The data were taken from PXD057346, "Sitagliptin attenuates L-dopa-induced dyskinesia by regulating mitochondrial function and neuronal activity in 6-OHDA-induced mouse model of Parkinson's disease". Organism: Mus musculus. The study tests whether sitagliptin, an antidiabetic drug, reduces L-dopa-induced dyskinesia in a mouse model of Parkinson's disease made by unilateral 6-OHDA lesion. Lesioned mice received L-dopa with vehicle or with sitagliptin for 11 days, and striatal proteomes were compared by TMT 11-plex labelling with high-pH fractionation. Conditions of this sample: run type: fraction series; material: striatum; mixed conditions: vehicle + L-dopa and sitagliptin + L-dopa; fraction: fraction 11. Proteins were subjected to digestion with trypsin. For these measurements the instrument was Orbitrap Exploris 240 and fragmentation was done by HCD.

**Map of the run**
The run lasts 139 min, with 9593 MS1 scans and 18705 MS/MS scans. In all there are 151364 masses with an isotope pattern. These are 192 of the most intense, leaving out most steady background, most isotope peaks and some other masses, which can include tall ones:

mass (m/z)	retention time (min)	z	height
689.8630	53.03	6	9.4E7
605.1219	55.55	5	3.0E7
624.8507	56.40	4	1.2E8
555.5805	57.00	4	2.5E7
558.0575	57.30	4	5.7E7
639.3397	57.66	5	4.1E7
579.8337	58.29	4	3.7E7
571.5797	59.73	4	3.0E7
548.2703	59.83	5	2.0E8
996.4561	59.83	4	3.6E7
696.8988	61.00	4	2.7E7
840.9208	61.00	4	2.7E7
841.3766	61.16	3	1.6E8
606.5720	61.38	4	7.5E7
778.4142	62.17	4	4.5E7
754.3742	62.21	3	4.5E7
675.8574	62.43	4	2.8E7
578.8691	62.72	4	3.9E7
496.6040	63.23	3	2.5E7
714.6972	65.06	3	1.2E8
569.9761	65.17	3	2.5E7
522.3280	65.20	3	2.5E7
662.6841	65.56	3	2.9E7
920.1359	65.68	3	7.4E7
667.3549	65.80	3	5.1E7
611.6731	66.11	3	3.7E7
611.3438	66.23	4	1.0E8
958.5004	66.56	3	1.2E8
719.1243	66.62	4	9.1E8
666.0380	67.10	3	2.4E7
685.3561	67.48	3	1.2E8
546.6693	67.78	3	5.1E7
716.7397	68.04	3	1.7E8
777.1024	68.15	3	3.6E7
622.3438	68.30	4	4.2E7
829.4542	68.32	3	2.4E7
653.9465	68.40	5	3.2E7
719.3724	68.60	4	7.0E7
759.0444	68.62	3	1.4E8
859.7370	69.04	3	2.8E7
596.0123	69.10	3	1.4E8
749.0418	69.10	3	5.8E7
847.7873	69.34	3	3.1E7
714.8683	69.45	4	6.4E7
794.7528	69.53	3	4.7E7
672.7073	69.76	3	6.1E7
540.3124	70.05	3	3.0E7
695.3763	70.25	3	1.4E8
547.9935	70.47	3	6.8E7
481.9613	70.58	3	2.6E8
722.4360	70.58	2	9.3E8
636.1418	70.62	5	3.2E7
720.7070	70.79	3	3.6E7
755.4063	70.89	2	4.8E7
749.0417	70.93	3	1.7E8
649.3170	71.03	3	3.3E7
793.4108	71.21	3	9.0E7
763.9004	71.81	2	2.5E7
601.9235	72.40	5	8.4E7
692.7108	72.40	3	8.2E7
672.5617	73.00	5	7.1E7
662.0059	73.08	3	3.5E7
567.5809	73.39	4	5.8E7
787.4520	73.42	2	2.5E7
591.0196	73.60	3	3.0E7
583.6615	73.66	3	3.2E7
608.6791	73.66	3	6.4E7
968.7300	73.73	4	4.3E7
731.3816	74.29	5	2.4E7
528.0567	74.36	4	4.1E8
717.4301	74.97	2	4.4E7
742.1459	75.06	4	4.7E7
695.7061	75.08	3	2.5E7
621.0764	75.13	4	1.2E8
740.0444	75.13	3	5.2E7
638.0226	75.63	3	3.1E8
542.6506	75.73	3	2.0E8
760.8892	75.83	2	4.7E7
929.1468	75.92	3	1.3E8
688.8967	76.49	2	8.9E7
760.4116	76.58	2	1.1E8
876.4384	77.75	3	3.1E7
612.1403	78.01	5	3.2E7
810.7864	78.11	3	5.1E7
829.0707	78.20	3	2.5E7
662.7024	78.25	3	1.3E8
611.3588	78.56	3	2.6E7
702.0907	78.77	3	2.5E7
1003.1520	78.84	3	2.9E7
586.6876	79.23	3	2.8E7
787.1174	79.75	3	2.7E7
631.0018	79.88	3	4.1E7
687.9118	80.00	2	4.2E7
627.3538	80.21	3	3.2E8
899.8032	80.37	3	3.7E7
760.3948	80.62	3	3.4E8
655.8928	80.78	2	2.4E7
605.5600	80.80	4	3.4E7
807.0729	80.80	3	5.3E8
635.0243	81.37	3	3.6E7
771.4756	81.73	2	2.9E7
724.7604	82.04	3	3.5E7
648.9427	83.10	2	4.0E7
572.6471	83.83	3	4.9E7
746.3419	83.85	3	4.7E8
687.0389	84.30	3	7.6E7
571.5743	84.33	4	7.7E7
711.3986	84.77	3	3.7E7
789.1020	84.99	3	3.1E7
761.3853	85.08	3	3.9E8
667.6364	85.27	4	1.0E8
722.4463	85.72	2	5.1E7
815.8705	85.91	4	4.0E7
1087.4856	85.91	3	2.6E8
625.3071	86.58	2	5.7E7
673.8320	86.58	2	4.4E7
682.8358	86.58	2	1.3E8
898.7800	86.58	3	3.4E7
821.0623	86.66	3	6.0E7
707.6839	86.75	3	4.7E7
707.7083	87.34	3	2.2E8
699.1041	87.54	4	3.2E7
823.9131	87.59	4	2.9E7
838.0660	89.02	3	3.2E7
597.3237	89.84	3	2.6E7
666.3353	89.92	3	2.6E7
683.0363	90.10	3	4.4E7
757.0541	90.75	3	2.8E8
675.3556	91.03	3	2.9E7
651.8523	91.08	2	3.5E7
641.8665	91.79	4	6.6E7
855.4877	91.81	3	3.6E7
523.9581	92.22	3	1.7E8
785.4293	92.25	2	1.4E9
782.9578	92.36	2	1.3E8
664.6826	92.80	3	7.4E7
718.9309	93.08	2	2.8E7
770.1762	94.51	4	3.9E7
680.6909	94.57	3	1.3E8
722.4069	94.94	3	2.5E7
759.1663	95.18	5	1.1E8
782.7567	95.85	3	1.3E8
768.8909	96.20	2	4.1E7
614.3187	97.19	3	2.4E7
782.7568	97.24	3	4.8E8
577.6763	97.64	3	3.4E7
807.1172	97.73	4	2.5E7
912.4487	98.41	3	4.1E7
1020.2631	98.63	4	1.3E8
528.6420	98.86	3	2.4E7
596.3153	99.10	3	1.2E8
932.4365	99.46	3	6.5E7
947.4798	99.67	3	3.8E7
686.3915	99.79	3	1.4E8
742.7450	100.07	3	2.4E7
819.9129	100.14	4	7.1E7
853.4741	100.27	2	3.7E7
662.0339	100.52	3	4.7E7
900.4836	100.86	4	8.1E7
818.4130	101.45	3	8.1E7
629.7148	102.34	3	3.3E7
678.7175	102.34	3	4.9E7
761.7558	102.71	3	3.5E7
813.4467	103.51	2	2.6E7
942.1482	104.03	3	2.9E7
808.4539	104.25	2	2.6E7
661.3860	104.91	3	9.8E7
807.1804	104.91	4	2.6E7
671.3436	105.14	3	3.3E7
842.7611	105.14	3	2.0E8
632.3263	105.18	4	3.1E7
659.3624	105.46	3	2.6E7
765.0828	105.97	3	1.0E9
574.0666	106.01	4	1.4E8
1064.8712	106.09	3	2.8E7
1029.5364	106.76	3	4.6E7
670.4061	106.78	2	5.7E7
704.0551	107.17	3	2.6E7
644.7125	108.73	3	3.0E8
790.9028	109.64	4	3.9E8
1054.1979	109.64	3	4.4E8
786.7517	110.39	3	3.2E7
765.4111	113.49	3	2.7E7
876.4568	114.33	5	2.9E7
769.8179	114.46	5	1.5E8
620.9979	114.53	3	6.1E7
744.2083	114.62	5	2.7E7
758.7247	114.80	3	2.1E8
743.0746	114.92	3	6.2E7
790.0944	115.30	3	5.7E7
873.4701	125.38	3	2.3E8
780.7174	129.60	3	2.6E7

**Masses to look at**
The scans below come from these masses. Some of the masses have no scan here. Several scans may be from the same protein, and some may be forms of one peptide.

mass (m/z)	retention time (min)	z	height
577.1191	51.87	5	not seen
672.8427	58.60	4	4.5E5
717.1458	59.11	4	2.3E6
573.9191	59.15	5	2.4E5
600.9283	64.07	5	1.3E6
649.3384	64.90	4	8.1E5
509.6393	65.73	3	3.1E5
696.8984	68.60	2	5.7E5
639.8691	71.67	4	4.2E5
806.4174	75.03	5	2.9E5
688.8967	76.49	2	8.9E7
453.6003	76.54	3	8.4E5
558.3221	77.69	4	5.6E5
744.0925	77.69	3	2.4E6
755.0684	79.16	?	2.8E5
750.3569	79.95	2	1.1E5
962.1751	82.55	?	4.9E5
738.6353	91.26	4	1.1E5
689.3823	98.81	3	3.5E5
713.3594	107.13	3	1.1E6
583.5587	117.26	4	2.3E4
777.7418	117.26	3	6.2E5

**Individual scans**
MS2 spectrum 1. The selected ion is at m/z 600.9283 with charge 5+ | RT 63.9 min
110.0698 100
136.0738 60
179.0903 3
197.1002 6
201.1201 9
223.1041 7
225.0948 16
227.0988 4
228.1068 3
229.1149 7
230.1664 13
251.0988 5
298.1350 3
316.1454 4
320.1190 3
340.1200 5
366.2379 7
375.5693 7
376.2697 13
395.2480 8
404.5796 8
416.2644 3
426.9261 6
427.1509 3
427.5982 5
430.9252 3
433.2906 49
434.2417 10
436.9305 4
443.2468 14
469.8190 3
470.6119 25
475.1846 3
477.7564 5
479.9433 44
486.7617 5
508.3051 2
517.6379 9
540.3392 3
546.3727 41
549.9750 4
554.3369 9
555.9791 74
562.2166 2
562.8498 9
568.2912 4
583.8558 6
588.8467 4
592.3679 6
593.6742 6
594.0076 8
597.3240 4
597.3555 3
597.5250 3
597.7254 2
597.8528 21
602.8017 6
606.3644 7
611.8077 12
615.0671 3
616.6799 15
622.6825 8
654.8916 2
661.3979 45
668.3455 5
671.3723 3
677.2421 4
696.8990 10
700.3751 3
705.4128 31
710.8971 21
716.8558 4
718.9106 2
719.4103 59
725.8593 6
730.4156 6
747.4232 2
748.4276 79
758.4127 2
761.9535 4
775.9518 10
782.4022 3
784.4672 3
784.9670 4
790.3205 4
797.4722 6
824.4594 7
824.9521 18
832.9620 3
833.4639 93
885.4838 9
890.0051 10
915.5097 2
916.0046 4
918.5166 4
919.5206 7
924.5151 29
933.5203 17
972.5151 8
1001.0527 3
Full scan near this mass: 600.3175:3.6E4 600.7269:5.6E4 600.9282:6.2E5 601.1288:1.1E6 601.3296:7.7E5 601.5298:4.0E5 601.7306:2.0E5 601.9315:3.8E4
Assignments: 376.27 y1, 433.29 y2, 546.37 y3, 661.40 y4, 748.43 y5, 885.48 y6, 443.25 y6 2+, 972.52 y7, 486.76 y7 2+, 568.29 y8 2+, 611.81 y9 2+, 668.35 y10 2+, 725.86 y11 2+, 782.40 y12 2+, 469.82 b6 2+, 562.85 b8 2+, 375.57 b8 3+, 606.36 b9 2+, 404.58 b9 3+, 654.89 b10 2+, 436.93 b10 3+, 719.41 b11 2+, 479.94 b11 3+, 775.95 b12 2+, 517.64 b12 3+, 833.46 b13 2+, 555.98 b13 3+, 890.01 b14 2+, 593.67 b14 3+, 933.52 b15 2+, 622.68 b15 3+, 416.26 y2-NH3, 730.42 y5-H2O, 434.24 y6-H2O 2+, 477.76 y7-H2O 2+, 602.80 y9-H2O 2+, 716.86 y11-H2O 2+, 554.34 b8-NH3 2+, 597.36 b9-H2O 2+, 597.85 b9-NH3 2+, 710.90 b11-NH3 2+, 824.46 b13-H2O 2+, 824.95 b13-NH3 2+, 924.52 b15-H2O 2+, 597.32 prec-H2O 5+, 597.53 prec-NH3 5+, 197.10 internal SH-CO, 201.12 internal LS, 223.10 internal SY-CO, 225.09 internal SH, 227.10 internal PE, 229.11 internal LD, 251.10 internal SY, 298.14 internal DLS-H2O, 316.15 internal DLS, 340.12 internal HSD, 427.15 internal SHSD, 475.18 internal SYSH, 110.07 imm H, 136.07 imm Y, 230.17 whole tag, 594.01 b14 3+ 13C, 597.73 prec-NH3 5+ 13C
Hits: {"[TMT6plex]-RLLGLRGESPELDLSYSHSDLGK[TMT6plex]": "secure"}
From: Myelin-associated glycoprotein (Mag, P20917)

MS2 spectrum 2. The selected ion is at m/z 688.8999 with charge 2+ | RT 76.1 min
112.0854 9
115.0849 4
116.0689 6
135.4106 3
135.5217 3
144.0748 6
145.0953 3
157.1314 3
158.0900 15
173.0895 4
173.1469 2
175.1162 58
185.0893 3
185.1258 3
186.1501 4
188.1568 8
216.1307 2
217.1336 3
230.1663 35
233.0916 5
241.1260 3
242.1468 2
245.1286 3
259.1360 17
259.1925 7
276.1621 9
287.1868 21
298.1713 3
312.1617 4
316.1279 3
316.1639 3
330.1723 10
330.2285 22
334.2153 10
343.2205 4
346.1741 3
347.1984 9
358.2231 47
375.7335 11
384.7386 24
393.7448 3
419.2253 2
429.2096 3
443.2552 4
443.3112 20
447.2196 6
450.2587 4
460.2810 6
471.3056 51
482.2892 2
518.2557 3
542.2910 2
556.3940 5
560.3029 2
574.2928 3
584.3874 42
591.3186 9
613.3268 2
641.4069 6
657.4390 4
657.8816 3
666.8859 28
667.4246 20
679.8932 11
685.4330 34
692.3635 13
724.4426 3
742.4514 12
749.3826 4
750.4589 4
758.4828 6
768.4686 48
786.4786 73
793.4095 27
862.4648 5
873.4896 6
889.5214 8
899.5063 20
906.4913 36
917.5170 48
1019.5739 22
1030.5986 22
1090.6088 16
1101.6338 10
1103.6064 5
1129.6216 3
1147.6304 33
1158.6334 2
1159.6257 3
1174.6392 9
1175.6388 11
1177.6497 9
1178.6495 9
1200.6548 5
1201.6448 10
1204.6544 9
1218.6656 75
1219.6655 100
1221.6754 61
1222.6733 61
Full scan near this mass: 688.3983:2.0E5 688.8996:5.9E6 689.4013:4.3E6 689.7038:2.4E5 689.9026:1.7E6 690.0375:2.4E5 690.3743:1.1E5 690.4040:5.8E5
Assignments: 175.12 y1, 276.16 y2, 347.20 y3, 460.28 y4, 591.32 y5, 692.36 y6, 793.41 y7, 906.49 y8, 1019.57 y9, 1090.61 y10, 287.19 b1, 358.22 b2, 471.31 b3, 584.39 b4, 685.43 b5, 786.48 b6, 917.52 b7, 1030.60 b8, 1101.63 b9, 158.09 y1-NH3, 259.14 y2-NH3, 330.17 y3-NH3, 443.26 y4-NH3, 574.29 y5-NH3, 667.42 b5-H2O, 768.47 b6-H2O, 899.51 b7-H2O, 259.19 a1, 330.23 a2, 443.31 a3, 556.39 a4, 657.44 a5, 758.48 a6, 889.52 a7, 679.89 prec-H2O 2+, 145.10 internal AT-CO, 157.13 internal AI-CO, 173.09 internal AT, 185.13 internal AI, 217.13 internal ML-CO, 233.09 internal TM, 245.13 internal ML, 316.16 internal MLA, 346.17 internal TML, 447.22 internal LTTM, 112.09 imm R-NH3, 230.17 whole tag
Hits: {"[TMT6plex]-GAILTTMLATR": "secure"}
From: Calcium/calmodulin-dependent protein kinase type II subunit beta (Camk2b, P28652) (or a close relative)

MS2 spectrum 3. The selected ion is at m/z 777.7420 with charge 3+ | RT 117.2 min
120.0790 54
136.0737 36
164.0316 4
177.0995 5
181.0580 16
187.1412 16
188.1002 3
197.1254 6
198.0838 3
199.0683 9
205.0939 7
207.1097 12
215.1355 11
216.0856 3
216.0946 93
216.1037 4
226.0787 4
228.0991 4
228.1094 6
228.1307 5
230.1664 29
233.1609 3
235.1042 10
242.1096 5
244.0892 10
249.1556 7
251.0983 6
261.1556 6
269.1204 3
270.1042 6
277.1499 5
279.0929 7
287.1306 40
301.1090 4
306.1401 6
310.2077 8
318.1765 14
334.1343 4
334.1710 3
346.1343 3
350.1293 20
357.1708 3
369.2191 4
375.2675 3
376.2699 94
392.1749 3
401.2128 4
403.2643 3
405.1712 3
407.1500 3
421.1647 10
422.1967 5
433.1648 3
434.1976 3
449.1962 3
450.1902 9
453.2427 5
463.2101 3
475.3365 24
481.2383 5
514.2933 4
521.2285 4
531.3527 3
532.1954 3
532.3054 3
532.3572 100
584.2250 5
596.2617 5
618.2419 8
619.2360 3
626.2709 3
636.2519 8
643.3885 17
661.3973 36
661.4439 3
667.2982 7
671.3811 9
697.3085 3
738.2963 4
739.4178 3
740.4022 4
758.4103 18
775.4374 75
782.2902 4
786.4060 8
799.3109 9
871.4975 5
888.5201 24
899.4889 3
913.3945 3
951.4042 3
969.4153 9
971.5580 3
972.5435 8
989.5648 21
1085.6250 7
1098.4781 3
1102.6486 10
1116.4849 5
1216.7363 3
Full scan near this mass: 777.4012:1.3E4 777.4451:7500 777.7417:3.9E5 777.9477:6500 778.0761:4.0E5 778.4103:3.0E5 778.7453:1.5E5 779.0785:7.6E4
Assignments: 376.27 y1, 475.34 y2, 532.36 y3, 661.40 y4, 775.44 y5, 888.52 y6, 989.56 y7, 1102.65 y8, 216.09 b2, 287.13 b3, 450.19 b4, 521.23 b5, 636.25 b6, 799.31 b7, 969.42 b9, 1116.48 b10, 643.39 y4-H2O, 758.41 y5-NH3, 871.50 y6-NH3, 971.56 y7-H2O, 972.54 y7-NH3, 1085.63 y8-NH3, 198.08 b2-H2O, 199.07 b2-NH3, 269.12 b3-H2O, 270.10 b3-NH3, 433.16 b4-NH3, 618.24 b6-H2O, 782.29 b7-NH3, 951.40 b9-H2O, 1098.48 b10-H2O, 188.10 a2, 422.20 a4, 177.10 internal GF-CO, 187.14 internal LT-CO, 197.13 internal LT-H2O, 205.09 internal GF, 207.11 internal AY-CO, 215.14 internal LT, 226.08 internal NE-H2O, 228.13 internal LN, 233.16 internal FI-CO, 235.10 internal AY, 244.09 internal NE, 249.16 internal YI-CO, 251.10 internal DY-CO, 261.16 internal FI, 277.15 internal YI, 279.09 internal DY, 301.11 internal NEG, 306.14 internal AYA, 318.18 internal IGF, 334.17 internal YIG, 350.13 internal YAD, 357.17 internal LNE, 392.17 internal DYI, 421.16 internal AYAD, 434.20 internal QAYA, 449.20 internal DYIG, 463.21 internal ADYI, 481.24 internal YIGF, 120.08 imm F, 136.07 imm Y, 230.17 whole tag
Hits: {"SQAYADYIGFILTLNEGVK[TMT6plex]": "secure"}
From: Serine/threonine-protein phosphatase 2A activator (Ptpa, P58389)

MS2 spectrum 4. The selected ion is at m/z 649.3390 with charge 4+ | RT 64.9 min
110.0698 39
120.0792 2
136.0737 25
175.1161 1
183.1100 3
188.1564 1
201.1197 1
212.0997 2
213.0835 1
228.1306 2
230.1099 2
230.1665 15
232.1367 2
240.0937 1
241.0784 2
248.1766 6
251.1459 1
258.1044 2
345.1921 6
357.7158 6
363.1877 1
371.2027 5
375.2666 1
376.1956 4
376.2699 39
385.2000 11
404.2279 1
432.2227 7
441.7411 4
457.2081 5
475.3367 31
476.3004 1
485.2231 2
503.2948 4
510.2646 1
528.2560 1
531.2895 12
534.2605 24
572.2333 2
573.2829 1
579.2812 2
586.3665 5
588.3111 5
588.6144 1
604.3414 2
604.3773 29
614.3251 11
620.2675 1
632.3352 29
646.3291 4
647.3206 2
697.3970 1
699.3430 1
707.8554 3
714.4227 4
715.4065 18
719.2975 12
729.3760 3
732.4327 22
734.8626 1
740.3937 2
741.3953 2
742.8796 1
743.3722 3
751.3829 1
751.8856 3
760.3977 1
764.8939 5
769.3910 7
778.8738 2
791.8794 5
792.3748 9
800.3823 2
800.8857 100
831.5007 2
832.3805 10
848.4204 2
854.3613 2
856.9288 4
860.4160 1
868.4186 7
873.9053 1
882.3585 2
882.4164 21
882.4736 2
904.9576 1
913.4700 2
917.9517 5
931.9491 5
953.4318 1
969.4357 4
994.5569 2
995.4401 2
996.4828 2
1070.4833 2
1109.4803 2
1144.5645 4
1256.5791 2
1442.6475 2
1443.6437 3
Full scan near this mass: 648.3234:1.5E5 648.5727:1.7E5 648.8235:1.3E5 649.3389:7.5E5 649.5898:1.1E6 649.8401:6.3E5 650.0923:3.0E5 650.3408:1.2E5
Assignments: 376.27 y1, 475.34 y2, 604.38 y3, 732.43 y4, 831.50 y5, 994.56 y6, 856.93 y12 2+, 913.47 y13 2+, 345.19 b1, 432.22 b2, 531.29 b3, 632.34 b4, 769.39 b5, 385.20 b5 2+, 882.47 b6, 441.74 b6 2+, 1144.56 b8, 707.86 b10 2+, 743.37 b11 2+, 800.89 b12 2+, 534.26 b12 3+, 882.42 b13 2+, 588.61 b13 3+, 931.95 b14 2+, 586.37 y3-H2O, 714.42 y4-H2O, 715.41 y4-NH3, 357.72 y4-H2O 2+, 848.42 y12-NH3 2+, 904.96 y13-NH3 2+, 614.33 b4-H2O, 751.38 b5-H2O, 376.20 b5-H2O 2+, 699.34 b10-NH3 2+, 734.86 b11-NH3 2+, 791.88 b12-H2O 2+, 792.37 b12-NH3 2+, 873.91 b13-NH3 2+, 404.23 a2, 503.29 a3, 604.34 a4, 741.40 a5, 183.11 internal VT-H2O, 201.12 internal VT, 228.13 internal VQ, 230.11 internal QE-CO, 240.09 internal QE-H2O, 251.15 internal HL, 258.10 internal QE, 457.21 internal DRNA, 110.07 imm H, 120.08 imm F, 136.07 imm Y, 230.17 whole tag
Hits: {"[TMT6plex]-DSVTHLFDRNADYVQEVK[TMT6plex]": "secure"}
From: Synaptic vesicle membrane protein VAT-1 homolog-like (Vat1l, Q80TB8)

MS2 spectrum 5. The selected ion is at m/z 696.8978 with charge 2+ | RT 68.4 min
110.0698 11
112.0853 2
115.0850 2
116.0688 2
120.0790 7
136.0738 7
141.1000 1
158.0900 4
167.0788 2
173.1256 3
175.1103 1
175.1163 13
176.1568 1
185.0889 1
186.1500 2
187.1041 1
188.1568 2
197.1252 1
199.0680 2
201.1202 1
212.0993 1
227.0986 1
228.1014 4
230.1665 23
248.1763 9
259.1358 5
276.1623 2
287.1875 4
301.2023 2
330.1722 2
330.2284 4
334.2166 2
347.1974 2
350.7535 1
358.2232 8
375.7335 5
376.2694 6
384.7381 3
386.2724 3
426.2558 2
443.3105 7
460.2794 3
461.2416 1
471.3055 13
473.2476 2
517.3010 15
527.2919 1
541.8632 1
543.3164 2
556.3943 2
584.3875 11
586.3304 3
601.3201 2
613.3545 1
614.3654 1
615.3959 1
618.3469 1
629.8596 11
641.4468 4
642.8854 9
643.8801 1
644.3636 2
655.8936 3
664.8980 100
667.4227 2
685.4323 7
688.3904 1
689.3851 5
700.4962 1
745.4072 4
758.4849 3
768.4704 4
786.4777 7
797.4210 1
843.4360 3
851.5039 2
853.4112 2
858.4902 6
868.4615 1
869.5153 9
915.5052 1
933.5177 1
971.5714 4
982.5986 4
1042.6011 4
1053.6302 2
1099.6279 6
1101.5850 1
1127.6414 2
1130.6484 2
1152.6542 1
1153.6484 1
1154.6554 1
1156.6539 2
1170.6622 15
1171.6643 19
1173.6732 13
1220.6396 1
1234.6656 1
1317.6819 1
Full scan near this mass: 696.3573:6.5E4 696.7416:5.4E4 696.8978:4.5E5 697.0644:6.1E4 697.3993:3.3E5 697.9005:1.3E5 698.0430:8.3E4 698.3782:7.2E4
Compared with scan 2, this peptide measures about 16.00 Da heavier. Recurring here: that scan's b3, b4, b5, b6, y1, y2, y3 and y4. Moved by the same mass: that scan's b7 to 933.52.
Assignments: 175.12 y1, 276.16 y2, 347.20 y3, 460.28 y4, 287.19 b1, 358.22 b2, 471.31 b3, 584.39 b4, 685.43 b5, 786.48 b6, 933.52 b7, 158.09 y1-NH3, 259.14 y2-NH3, 330.17 y3-NH3, 543.32 y5-CH4SO, 644.36 y6-CH4SO, 745.41 y7-CH4SO, 858.49 y8-CH4SO, 971.57 y9-CH4SO, 667.42 b5-H2O, 768.47 b6-H2O, 869.52 b7-CH4SO, 915.51 b7-H2O, 982.60 b8-CH4SO, 1053.63 b9-CH4SO, 1099.63 b9-H2O, 330.23 a2, 443.31 a3, 556.39 a4, 758.48 a6, 664.90 prec-CH4SO 2+, 688.39 prec-NH3 2+, 112.09 imm R-NH3, 230.17 whole tag
Hits: {"[TMT6plex]-GAILTTM[Oxidation]LATR": "secure"}
From: Calcium/calmodulin-dependent protein kinase type II subunit beta (Camk2b, P28652) (or a close relative)

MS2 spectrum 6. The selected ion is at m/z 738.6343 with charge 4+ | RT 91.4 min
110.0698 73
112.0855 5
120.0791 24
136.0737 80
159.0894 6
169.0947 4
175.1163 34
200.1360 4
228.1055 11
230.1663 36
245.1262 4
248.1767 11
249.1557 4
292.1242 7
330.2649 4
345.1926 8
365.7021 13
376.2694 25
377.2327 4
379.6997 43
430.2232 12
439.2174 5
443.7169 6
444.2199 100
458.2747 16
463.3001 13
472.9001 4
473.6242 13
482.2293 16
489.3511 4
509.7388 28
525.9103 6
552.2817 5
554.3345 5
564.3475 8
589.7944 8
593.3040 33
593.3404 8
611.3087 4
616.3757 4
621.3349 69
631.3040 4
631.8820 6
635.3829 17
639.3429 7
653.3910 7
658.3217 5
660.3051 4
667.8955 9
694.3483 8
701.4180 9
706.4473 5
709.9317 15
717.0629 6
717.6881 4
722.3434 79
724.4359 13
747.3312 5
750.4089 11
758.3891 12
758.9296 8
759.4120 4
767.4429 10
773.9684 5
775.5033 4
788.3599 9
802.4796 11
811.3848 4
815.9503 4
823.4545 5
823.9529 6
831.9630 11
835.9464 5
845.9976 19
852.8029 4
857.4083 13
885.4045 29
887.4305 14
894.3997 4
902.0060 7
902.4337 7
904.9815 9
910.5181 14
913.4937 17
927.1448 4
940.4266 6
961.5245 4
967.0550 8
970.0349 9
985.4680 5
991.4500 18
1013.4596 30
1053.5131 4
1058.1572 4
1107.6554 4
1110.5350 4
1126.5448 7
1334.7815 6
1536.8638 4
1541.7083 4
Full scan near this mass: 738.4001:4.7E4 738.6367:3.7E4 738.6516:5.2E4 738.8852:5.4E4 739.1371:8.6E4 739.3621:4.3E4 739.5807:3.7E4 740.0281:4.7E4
Assignments: 175.12 y1, 616.38 y5, 653.39 y10 2+, 709.93 y11 2+, 473.62 y11 3+, 767.44 y12 2+, 831.96 y13 2+, 913.49 y14 2+, 970.03 y15 2+, 377.23 b1, 593.30 b3, 722.34 b4, 885.40 b5, 1013.46 b6, 1126.54 b7, 701.42 y11-NH3 2+, 758.93 y12-NH3 2+, 823.45 y13-NH3 2+, 904.98 y14-NH3 2+, 961.52 y15-NH3 2+, 694.35 a4, 857.41 a5, 985.47 a6, 112.09 imm R-NH3, 120.08 imm F, 136.07 imm Y, 230.17 whole tag, 823.95 y13-NH3 2+ 13C
Hits: {"[TMT6plex]-FTDEYQLYEDIGK[TMT6plex]GAFSVVRR": "secure"}
From: Calcium/calmodulin-dependent protein kinase type II subunit beta (Camk2b, P28652)

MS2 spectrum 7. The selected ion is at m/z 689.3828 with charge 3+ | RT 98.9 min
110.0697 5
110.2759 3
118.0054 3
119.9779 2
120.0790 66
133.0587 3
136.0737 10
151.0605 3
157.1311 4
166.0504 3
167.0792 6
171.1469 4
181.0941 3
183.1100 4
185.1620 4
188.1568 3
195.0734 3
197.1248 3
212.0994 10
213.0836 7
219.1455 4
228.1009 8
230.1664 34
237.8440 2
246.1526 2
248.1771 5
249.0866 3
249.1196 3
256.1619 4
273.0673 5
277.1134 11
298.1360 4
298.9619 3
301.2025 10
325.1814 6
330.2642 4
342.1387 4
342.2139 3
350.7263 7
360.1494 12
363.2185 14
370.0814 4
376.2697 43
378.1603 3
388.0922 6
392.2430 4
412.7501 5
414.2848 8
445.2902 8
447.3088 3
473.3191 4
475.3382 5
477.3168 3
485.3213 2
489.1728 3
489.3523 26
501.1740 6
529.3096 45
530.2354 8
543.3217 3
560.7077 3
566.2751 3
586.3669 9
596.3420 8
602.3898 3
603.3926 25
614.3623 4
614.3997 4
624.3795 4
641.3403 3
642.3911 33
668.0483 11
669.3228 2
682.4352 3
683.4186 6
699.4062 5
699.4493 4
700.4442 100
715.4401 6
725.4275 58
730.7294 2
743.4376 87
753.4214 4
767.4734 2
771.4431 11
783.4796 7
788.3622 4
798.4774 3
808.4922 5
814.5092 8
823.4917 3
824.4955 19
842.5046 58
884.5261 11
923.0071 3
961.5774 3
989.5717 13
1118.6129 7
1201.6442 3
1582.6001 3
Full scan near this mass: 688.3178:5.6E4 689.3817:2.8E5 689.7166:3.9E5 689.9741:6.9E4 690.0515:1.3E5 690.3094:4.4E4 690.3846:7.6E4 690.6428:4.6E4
Assignments: 376.27 y1, 489.35 y2, 603.39 y3, 700.44 y4, 350.73 y4 2+, 301.20 b1, 414.28 b2, 529.31 b3, 642.39 b4, 743.44 b5, 842.50 b6, 989.57 b7, 1118.61 b8, 586.37 y3-NH3, 682.44 y4-H2O, 683.42 y4-NH3, 342.21 y4-NH3 2+, 783.48 y5-CH4SO, 884.53 y6-CH4SO, 624.38 b4-H2O, 725.43 b5-H2O, 824.50 b6-H2O, 1201.64 b9-H2O, 614.40 a4, 715.44 a5, 814.51 a6, 961.58 a7, 668.05 prec-CH4SO 3+, 212.10 internal PN, 249.09 internal TM[Oxidation], 249.12 internal FE-CO, 277.11 internal FE, 325.18 internal PNL, 360.15 internal FET-H2O, 378.16 internal FET, 120.08 imm F, 230.17 whole tag
Hits: {"[TMT6plex]-AIDLTVFETM[Oxidation]PNLK[TMT6plex]": "secure"}
From: Leucine-rich repeat transmembrane neuronal protein 2 (Lrrtm2, Q8BGA3)

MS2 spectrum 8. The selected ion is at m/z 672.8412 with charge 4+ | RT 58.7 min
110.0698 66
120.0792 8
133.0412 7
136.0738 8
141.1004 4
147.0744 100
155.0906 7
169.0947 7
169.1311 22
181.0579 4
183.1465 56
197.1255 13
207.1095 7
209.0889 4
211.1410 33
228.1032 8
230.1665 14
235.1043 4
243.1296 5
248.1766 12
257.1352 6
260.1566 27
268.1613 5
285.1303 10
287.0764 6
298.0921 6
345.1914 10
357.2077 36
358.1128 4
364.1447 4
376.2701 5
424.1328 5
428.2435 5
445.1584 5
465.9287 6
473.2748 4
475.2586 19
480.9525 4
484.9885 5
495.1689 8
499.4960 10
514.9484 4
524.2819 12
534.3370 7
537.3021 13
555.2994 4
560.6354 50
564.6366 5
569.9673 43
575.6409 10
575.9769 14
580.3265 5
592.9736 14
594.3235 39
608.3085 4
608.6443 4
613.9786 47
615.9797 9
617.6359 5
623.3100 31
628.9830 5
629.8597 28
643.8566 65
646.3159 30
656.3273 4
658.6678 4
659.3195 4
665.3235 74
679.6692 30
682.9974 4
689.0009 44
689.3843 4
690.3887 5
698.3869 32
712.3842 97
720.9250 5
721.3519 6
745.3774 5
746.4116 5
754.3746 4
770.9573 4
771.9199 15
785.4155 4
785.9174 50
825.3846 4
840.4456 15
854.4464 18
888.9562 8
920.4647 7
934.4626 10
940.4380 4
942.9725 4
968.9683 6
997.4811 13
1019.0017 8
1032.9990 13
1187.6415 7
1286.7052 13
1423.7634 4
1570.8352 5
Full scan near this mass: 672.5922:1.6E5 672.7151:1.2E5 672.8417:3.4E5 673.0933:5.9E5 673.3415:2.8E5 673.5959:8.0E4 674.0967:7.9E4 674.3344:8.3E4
Assignments: 147.07 y1, 260.16 y2, 357.21 y3, 428.24 y4, 345.19 b1, 473.27 b4 2+, 537.30 b5 2+, 1187.64 b6, 594.32 b6 2+, 1286.71 b7, 643.86 b7 2+, 1423.76 b8, 712.38 b8 2+, 475.26 b8 3+, 1570.84 b9, 785.92 b9 2+, 524.28 b9 3+, 854.45 b10 2+, 569.97 b10 3+, 934.46 b11 2+, 623.31 b11 3+, 968.97 b12 2+, 646.32 b12 3+, 997.48 b13 2+, 665.32 b13 3+, 1033.00 b14 2+, 689.00 b14 3+, 721.35 b15 3+, 754.37 b16 3+, 243.13 y2-NH3, 141.10 internal AP-CO, 169.09 internal AP, 169.13 internal PV-CO, 183.15 internal PL-CO, 197.13 internal PV, 211.14 internal PL, 257.14 internal HF-CO, 268.16 internal APV, 285.13 internal HF, 287.08 internal C[Carbamidomethyl]S[Dehydrated]G, 298.09 internal HC[Carbamidomethyl], 358.11 internal C[Carbamidomethyl]S[Dehydrated]GA, 424.13 internal HC[Carbamidomethyl]S[Dehydrated]G, 445.16 internal FHC[Carbamidomethyl], 110.07 imm H, 120.08 imm F, 133.04 imm C(cam), 230.17 whole tag
Hits: {"[TMT6plex]-DGK[TMT6plex]WQNVHFHC[Carbamidomethyl]S[Dehydrated]GAPVAPLQ": "probable"}
From: Calcium/calmodulin-dependent protein kinase type II subunit beta (Camk2b, P28652)

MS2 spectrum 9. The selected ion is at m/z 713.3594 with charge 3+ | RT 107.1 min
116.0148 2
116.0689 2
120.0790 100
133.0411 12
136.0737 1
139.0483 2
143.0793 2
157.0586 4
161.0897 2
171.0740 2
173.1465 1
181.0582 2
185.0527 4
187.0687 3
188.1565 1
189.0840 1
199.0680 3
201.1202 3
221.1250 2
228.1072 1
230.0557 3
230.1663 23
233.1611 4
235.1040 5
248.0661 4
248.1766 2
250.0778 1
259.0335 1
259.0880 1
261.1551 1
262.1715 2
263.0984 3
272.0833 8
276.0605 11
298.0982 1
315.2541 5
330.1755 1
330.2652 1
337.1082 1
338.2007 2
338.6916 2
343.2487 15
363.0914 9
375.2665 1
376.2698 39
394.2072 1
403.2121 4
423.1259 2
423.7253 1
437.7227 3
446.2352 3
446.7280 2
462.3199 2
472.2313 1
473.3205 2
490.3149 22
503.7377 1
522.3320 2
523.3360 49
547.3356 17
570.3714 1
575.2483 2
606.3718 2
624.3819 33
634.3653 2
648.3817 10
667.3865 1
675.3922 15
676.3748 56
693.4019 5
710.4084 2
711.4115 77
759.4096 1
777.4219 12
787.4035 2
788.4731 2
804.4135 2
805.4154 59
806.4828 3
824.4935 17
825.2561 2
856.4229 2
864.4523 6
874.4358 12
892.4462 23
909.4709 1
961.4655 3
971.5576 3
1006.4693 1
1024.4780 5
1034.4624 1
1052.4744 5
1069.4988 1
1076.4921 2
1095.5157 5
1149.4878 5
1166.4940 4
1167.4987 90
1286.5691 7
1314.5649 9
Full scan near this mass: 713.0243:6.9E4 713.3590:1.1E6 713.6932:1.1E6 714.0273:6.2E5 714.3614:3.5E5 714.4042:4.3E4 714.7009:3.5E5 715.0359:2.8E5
Assignments: 376.27 y1, 523.34 y2, 262.17 y2 2+, 624.38 y3, 711.41 y4, 824.49 y5, 971.56 y6, 343.25 b1, 490.31 b2, 547.34 b3, 676.37 b4, 805.42 b5, 892.45 b6, 1052.47 b7, 1167.50 b8, 1314.56 b9, 606.37 y3-H2O, 693.40 y4-H2O, 806.48 y5-H2O, 787.40 b5-H2O, 874.44 b6-H2O, 1034.46 b7-H2O, 1149.49 b8-H2O, 315.25 a1, 462.32 a2, 648.38 a4, 777.42 a5, 864.45 a6, 1024.48 a7, 1286.57 a9, 161.09 internal ST-CO, 171.07 internal ST-H2O, 187.07 internal GE, 189.08 internal ST, 201.12 internal LS, 230.06 internal SC[Carbamidomethyl]-H2O, 233.16 internal FL-CO, 235.10 internal DF-CO, 248.07 internal SC[Carbamidomethyl], 259.09 internal EE, 261.16 internal FL, 263.10 internal DF, 276.06 internal C[Carbamidomethyl]D, 363.09 internal SC[Carbamidomethyl]D, 423.13 internal C[Carbamidomethyl]DF, 120.08 imm F, 133.04 imm C(cam), 230.17 whole tag
Hits: {"[TMT6plex]-LFGEESC[Carbamidomethyl]DFLSTFK[TMT6plex]": "secure"}
From: Serpin B8 (Serpinb8, O08800)

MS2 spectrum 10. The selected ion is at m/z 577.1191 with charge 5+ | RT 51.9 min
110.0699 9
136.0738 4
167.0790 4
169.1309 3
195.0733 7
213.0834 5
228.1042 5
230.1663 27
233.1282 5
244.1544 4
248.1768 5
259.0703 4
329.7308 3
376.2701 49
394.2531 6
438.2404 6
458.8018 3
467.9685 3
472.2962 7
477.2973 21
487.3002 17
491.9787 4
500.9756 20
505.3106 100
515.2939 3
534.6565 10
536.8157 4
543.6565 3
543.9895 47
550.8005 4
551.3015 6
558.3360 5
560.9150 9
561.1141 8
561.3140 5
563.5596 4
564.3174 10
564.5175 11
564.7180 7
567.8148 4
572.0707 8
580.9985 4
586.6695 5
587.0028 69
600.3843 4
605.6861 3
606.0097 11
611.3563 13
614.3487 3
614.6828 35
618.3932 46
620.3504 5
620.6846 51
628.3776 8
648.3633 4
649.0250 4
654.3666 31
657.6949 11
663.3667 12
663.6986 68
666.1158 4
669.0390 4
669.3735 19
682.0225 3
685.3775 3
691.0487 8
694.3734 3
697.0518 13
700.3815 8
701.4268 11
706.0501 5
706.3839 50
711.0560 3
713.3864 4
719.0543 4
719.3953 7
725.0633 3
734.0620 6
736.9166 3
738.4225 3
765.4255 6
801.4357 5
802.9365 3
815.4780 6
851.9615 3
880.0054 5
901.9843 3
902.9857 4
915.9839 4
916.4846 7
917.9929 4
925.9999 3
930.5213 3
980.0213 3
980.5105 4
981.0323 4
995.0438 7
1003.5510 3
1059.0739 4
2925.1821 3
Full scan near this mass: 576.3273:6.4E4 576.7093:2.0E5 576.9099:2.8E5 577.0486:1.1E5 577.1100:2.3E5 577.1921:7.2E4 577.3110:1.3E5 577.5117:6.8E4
Assignments: 376.27 y1, 505.31 y2, 618.39 y3, 765.43 y4, 329.73 b2 2+, 394.25 b3 2+, 472.30 b5 2+, 536.82 b6 2+, 477.30 b7 3+, 500.98 b8 3+, 815.48 b9 2+, 543.99 b9 3+, 880.01 b10 2+, 587.00 b10 3+, 930.52 b11 2+, 620.68 b11 3+, 995.04 b12 2+, 663.70 b12 3+, 1059.07 b13 2+, 706.38 b13 3+, 487.30 y2-H2O, 244.15 y2-H2O 2+, 600.38 y3-H2O, 701.43 y4-CH4SO, 438.24 y5-H2O 2+, 564.32 prec-CH4SO 5+, 558.34 internal EK[TMT6plex]A, 230.17 whole tag, 564.52 prec-CH4SO 5+ 13C, 564.72 prec-CH4SO 5+ 13C2
Hits: {"[TMT6plex]-AK[TMT6plex]EGVEK[TMT6plex]AEETEQM[Oxidation]IEK[TMT6plex]": "secure"}
From: Synaptic vesicle membrane protein VAT-1 homolog-like (Vat1l, Q80TB8)

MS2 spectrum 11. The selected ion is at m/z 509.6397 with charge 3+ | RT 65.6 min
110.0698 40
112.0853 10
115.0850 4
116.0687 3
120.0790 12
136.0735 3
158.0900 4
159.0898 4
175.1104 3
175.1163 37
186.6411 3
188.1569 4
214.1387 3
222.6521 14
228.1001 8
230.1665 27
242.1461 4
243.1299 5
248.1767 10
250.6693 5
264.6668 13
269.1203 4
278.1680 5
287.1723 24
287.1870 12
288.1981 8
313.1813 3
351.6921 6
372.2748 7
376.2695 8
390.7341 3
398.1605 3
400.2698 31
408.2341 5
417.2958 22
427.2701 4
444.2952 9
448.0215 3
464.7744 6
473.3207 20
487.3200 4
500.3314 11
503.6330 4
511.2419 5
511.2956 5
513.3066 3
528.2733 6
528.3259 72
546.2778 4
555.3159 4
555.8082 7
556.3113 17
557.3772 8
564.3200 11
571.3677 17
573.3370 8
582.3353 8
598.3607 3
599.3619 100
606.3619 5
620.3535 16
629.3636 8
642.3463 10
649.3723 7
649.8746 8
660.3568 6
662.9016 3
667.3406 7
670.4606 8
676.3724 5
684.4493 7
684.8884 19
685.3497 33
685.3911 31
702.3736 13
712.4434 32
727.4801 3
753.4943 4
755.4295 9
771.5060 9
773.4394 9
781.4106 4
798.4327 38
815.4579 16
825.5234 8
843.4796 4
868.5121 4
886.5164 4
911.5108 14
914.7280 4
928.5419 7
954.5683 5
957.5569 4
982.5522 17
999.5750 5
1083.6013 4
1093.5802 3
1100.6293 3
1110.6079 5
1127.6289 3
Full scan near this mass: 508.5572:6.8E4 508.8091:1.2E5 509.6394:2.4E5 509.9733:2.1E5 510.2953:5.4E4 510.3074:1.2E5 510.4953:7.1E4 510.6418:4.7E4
Assignments: 175.12 y1, 288.20 y2, 444.30 y3, 222.65 y3 2+, 573.34 y4, 287.17 y4 2+, 702.37 y5, 351.69 y5 2+, 815.46 y6, 408.23 y6 2+, 928.54 y7, 464.77 y7 2+, 999.58 y8, 1127.63 y9, 564.32 y9 2+, 287.19 b1, 400.27 b2, 528.33 b3, 599.36 b4, 712.44 b5, 825.52 b6, 954.57 b7, 1083.60 b8, 620.35 b9 2+, 158.09 y1-NH3, 427.27 y3-NH3, 214.14 y3-NH3 2+, 556.31 y4-NH3, 278.17 y4-H2O 2+, 685.35 y5-NH3, 798.43 y6-NH3, 911.51 y7-NH3, 982.55 y8-NH3, 1110.61 y9-NH3, 555.32 y9-H2O 2+, 555.81 y9-NH3 2+, 511.30 b3-NH3, 582.34 b4-NH3, 372.27 a2, 500.33 a3, 571.37 a4, 684.45 a5, 503.63 prec-H2O 3+, 242.15 internal LQ, 243.13 internal LE, 313.18 internal LQA, 112.09 imm R-NH3, 230.17 whole tag
Hits: {"[TMT6plex]-GLQALLEERIR": "secure"}
From: Coiled-coil and C2 domain-containing protein 1B (Cc2d1b, Q8BRN9)

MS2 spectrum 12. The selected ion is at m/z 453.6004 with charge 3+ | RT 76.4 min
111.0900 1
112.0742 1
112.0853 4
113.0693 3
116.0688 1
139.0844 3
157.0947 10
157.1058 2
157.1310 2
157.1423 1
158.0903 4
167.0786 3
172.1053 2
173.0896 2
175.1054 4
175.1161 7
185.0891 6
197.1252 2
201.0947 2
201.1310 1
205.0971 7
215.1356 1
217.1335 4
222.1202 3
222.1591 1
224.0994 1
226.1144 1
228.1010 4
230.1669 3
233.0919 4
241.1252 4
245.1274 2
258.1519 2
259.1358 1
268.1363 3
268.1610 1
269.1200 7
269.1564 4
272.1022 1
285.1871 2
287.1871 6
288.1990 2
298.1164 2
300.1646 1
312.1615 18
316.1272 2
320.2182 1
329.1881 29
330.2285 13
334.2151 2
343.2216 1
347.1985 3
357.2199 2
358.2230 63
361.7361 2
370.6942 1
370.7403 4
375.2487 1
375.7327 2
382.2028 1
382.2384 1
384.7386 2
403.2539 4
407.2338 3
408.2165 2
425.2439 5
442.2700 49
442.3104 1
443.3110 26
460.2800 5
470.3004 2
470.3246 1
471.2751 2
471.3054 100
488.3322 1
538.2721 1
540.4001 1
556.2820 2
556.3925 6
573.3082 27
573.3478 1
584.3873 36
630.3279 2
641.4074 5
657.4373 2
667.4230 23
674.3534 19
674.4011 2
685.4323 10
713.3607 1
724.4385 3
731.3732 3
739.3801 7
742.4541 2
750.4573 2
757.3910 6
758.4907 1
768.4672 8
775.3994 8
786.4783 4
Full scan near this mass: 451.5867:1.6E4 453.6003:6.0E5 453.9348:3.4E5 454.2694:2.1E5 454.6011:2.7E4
Assignments: no ion series assigned
Hits: none found

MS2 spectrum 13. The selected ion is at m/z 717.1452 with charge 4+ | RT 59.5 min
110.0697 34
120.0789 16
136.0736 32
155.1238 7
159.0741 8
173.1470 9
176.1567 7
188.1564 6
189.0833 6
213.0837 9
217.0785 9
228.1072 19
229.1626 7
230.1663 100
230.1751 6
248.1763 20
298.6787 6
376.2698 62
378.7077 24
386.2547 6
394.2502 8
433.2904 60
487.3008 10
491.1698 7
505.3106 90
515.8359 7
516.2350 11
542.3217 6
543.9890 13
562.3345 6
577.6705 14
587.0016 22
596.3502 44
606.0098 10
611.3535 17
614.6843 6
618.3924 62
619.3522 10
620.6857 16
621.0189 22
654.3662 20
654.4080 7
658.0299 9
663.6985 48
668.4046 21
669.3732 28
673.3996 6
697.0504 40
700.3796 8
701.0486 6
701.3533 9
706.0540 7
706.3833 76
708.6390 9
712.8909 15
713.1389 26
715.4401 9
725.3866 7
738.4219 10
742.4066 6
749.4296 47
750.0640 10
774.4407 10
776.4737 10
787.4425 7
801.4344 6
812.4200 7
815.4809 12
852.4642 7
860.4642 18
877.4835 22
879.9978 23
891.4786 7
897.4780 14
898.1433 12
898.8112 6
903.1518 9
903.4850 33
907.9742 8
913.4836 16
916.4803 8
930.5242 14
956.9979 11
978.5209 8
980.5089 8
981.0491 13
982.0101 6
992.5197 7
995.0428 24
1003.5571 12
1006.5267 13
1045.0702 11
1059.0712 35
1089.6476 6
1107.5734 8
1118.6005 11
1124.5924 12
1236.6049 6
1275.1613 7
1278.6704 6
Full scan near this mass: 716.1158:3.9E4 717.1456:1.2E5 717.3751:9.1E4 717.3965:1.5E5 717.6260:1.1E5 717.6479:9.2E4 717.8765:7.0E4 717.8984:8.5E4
Relative to scan 10, the neutral mass is about 16.01 Da lighter. Recurring here: that scan's b11 3+, b12 2+, b12 3+, b13 2+, b13 3+, y1, y2 and y3. Shifted by that mass: that scan's y4 to 749.43.
Assignments: 376.27 y1, 505.31 y2, 618.39 y3, 749.43 y4, 877.48 y5, 1006.53 y6, 1107.57 y7, 1236.60 y8, 897.48 y11 2+, 394.25 b3 2+, 715.44 b7 2+, 815.48 b9 2+, 543.99 b9 3+, 880.00 b10 2+, 587.00 b10 3+, 930.52 b11 2+, 620.69 b11 3+, 995.04 b12 2+, 663.70 b12 3+, 1059.07 b13 2+, 706.38 b13 3+, 1124.59 b14 2+, 750.06 b14 3+, 487.30 y2-H2O, 860.46 y5-NH3, 712.89 prec-NH3 4+, 230.17 whole tag, 621.02 b11 3+ 13C, 713.14 prec-NH3 4+ 13C
Hits: {"[TMT6plex]-AK[TMT6plex]EGVEK[TMT6plex]AEETEQMIEK[TMT6plex]": "secure"}
From: Synaptic vesicle membrane protein VAT-1 homolog-like (Vat1l, Q80TB8)

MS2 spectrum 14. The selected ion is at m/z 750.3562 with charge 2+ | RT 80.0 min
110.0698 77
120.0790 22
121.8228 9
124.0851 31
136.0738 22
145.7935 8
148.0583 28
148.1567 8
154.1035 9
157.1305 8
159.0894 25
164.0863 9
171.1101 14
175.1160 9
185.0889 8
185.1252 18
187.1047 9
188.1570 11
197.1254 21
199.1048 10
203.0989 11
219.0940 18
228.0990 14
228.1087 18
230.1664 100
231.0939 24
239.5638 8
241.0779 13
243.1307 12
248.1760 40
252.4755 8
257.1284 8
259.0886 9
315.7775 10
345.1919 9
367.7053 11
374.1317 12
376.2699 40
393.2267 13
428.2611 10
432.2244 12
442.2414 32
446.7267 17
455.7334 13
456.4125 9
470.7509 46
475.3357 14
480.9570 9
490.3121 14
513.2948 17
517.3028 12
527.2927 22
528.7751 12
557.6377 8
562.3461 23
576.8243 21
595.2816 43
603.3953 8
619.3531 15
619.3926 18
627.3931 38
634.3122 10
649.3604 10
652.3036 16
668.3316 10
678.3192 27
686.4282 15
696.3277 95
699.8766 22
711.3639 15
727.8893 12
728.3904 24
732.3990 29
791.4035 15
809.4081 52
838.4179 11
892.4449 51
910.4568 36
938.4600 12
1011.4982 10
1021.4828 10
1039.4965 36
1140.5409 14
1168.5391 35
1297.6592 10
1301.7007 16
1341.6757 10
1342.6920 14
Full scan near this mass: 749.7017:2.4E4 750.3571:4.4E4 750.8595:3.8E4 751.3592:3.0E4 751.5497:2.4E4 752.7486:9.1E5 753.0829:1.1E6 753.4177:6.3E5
Assignments: 148.06 y1, 219.09 y2, 345.19 b1, 432.22 b2, 595.28 b3, 696.33 b4, 809.41 b5, 910.46 b6, 1039.50 b7, 1168.54 b8, 678.32 b4-H2O, 791.40 b5-H2O, 892.44 b6-H2O, 1021.48 b7-H2O, 668.33 a4, 1011.50 a7, 1140.54 a8, 136.07 imm Y, 230.17 whole tag
Hits: {"[TMT6plex]-DSYTLTEELAE": "secure"}
From: Myelin-associated glycoprotein (Mag, P20917)

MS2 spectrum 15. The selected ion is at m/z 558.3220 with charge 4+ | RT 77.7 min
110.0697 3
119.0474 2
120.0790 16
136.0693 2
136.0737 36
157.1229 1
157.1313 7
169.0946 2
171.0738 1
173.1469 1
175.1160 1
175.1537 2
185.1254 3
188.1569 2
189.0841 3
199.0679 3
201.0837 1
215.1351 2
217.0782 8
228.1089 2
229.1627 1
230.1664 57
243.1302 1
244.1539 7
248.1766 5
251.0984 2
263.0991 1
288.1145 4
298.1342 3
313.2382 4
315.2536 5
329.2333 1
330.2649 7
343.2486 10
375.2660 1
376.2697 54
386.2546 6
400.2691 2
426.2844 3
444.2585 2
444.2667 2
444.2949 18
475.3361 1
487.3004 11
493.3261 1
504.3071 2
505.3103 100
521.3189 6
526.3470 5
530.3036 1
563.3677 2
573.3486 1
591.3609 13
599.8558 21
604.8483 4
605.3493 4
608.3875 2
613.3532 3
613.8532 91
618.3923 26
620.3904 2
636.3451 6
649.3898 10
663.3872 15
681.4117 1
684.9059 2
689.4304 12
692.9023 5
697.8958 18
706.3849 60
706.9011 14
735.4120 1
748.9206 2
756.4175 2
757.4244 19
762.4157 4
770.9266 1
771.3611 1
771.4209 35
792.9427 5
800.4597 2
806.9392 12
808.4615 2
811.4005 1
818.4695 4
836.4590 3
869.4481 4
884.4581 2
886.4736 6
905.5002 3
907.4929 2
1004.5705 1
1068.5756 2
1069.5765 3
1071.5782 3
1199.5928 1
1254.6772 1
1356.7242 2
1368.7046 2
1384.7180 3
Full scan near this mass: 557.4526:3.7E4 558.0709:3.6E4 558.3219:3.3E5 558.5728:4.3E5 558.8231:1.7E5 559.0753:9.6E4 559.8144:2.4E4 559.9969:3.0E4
Assignments: 376.27 y1, 505.31 y2, 618.39 y3, 689.43 y4, 818.47 y5, 905.50 y6, 1004.57 y7, 681.41 y8 2+, 343.25 b1, 444.29 b2, 591.36 b3, 706.38 b4, 869.45 b5, 613.85 b6 2+, 663.39 b7 2+, 706.90 b8 2+, 771.42 b9 2+, 806.94 b10 2+, 487.30 y2-H2O, 244.15 y2-H2O 2+, 800.46 y5-H2O, 426.28 b2-H2O, 573.35 b3-H2O, 604.85 b6-H2O 2+, 697.90 b8-H2O 2+, 762.42 b9-H2O 2+, 315.25 a1, 563.37 a3, 157.13 internal AI-CO, 185.13 internal AI, 189.08 internal SE-CO, 199.07 internal SE-H2O, 201.08 internal EA, 215.14 internal IE-CO, 217.08 internal SE, 243.13 internal IE, 263.10 internal FD, 288.11 internal SEA, 493.33 internal YK[TMT6plex]-CO, 521.32 internal YK[TMT6plex], 620.39 internal YK[TMT6plex]V, 636.35 internal DYK[TMT6plex], 735.41 internal DYK[TMT6plex]V, 120.08 imm F, 136.07 imm Y, 230.17 whole tag, 605.35 b6-H2O 2+ 13C
Hits: {"[TMT6plex]-LTFDYK[TMT6plex]VSEAIEK[TMT6plex]": "secure"}
From: Serine/threonine-protein phosphatase 2A activator (Ptpa, P58389)

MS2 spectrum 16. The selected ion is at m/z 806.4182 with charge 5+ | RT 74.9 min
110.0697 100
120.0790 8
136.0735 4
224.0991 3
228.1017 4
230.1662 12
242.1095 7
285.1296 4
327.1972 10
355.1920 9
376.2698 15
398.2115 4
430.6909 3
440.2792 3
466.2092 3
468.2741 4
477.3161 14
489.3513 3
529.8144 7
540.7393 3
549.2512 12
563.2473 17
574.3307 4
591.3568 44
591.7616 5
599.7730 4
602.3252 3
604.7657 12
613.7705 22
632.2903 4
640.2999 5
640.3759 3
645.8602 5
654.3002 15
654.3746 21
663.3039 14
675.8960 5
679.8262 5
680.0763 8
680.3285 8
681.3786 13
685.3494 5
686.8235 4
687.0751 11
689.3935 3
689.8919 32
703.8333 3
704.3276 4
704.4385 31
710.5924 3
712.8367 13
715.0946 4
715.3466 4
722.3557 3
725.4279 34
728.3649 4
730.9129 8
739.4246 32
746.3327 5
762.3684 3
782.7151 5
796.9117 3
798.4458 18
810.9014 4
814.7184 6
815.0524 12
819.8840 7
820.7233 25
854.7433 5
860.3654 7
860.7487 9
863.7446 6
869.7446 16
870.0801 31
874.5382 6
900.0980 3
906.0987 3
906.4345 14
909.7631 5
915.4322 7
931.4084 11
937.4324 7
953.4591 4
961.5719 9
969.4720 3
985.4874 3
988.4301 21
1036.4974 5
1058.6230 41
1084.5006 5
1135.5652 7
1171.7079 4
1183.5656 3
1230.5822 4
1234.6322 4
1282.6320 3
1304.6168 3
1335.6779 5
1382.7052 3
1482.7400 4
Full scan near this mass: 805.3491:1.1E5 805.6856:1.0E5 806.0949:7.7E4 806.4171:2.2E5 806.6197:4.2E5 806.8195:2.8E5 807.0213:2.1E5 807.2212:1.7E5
Assignments: 376.27 y1, 477.32 y2, 591.36 y3, 704.44 y4, 874.54 y6, 961.57 y7, 1058.62 y8, 529.81 y8 2+, 1171.71 y9, 632.29 b4, 746.33 b5, 931.41 b7, 988.43 b8, 563.25 b9 2+, 613.77 b10 2+, 663.30 b11 2+, 712.84 b12 2+, 762.37 b13 2+, 819.88 b14 2+, 1230.58 b19 2+, 820.72 b19 3+, 869.74 b20 3+, 915.43 b21 3+, 574.33 y3-NH3, 604.77 b10-H2O 2+, 654.30 b11-H2O 2+, 703.83 b12-H2O 2+, 704.33 b12-NH3 2+, 224.10 internal PSG-H2O, 242.11 internal PSG, 285.13 internal FH, 355.19 internal LPSG, 398.21 internal FHL, 468.27 internal PSGII, 110.07 imm H, 120.08 imm F, 136.07 imm Y, 230.17 whole tag, 870.08 b20 3+ 13C
Hits: {"[TMT6plex]-C[Carbamidomethyl]QGGNNAGHTVVVDGK[TMT6plex]EYDFHLLPSGIINTK[TMT6plex]": "secure"}
From: Adenylosuccinate synthetase isozyme 1 (Adss1, P28650)

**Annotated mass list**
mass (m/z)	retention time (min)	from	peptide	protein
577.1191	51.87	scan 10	[TMT6plex]-AK[TMT6plex]EGVEK[TMT6plex]AEETEQM[Oxidation]IEK[TMT6plex]	Vat1l
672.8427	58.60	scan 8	[TMT6plex]-DGK[TMT6plex]WQNVHFHC[Carbamidomethyl]S[Dehydrated]GAPVAPLQ	Camk2b
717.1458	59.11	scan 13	[TMT6plex]-AK[TMT6plex]EGVEK[TMT6plex]AEETEQMIEK[TMT6plex]	Vat1l
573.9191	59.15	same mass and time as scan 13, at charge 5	[TMT6plex]-AK[TMT6plex]EGVEK[TMT6plex]AEETEQMIEK[TMT6plex]	Vat1l
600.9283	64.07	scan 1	[TMT6plex]-RLLGLRGESPELDLSYSHSDLGK[TMT6plex]	Mag
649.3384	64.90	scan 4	[TMT6plex]-DSVTHLFDRNADYVQEVK[TMT6plex]	Vat1l
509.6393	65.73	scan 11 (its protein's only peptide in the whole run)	[TMT6plex]-GLQALLEERIR	Cc2d1b (rests on one peptide)
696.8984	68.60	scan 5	[TMT6plex]-GAILTTM[Oxidation]LATR	Camk2b (or a close relative)
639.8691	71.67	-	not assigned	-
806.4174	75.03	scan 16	[TMT6plex]-C[Carbamidomethyl]QGGNNAGHTVVVDGK[TMT6plex]EYDFHLLPSGIINTK[TMT6plex]	Adss1
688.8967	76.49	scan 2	[TMT6plex]-GAILTTMLATR	Camk2b (or a close relative)
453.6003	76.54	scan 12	not assigned	-
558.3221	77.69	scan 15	[TMT6plex]-LTFDYK[TMT6plex]VSEAIEK[TMT6plex]	Ptpa
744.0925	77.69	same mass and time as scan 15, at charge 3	[TMT6plex]-LTFDYK[TMT6plex]VSEAIEK[TMT6plex]	Ptpa
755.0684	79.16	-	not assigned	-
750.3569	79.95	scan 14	[TMT6plex]-DSYTLTEELAE	Mag
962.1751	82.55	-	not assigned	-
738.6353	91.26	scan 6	[TMT6plex]-FTDEYQLYEDIGK[TMT6plex]GAFSVVRR	Camk2b
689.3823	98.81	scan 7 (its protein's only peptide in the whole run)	[TMT6plex]-AIDLTVFETM[Oxidation]PNLK[TMT6plex]	Lrrtm2 (rests on one peptide)
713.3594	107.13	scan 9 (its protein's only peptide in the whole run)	[TMT6plex]-LFGEESC[Carbamidomethyl]DFLSTFK[TMT6plex]	Serpinb8 (rests on one peptide)
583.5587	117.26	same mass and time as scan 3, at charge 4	SQAYADYIGFILTLNEGVK[TMT6plex]	Ptpa
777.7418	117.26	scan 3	SQAYADYIGFILTLNEGVK[TMT6plex]	Ptpa

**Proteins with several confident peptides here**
- Scans 1 and 14: 2 peptides of Myelin-associated glycoprotein (Mag, P20917). These scans cover residues 583-605 and 610-620 of its 627 residues.
- Scans 2, 5, 6 and 8: 3 peptides of Calcium/calmodulin-dependent protein kinase type II subunit beta (Camk2b, P28652). These scans cover residues 10-30, 302-312 and 523-542 of its 542 residues. 1 of the peptides could also come from a close relative.
- Scans 3 and 15: 2 peptides of Serine/threonine-protein phosphatase 2A activator (Ptpa, P58389). These scans cover residues 42-60 and 64-76 of its 323 residues.
- Scans 4, 10 and 13: 2 peptides of Synaptic vesicle membrane protein VAT-1 homolog-like (Vat1l, Q80TB8). These scans cover residues 2-18 and 221-238 of its 417 residues.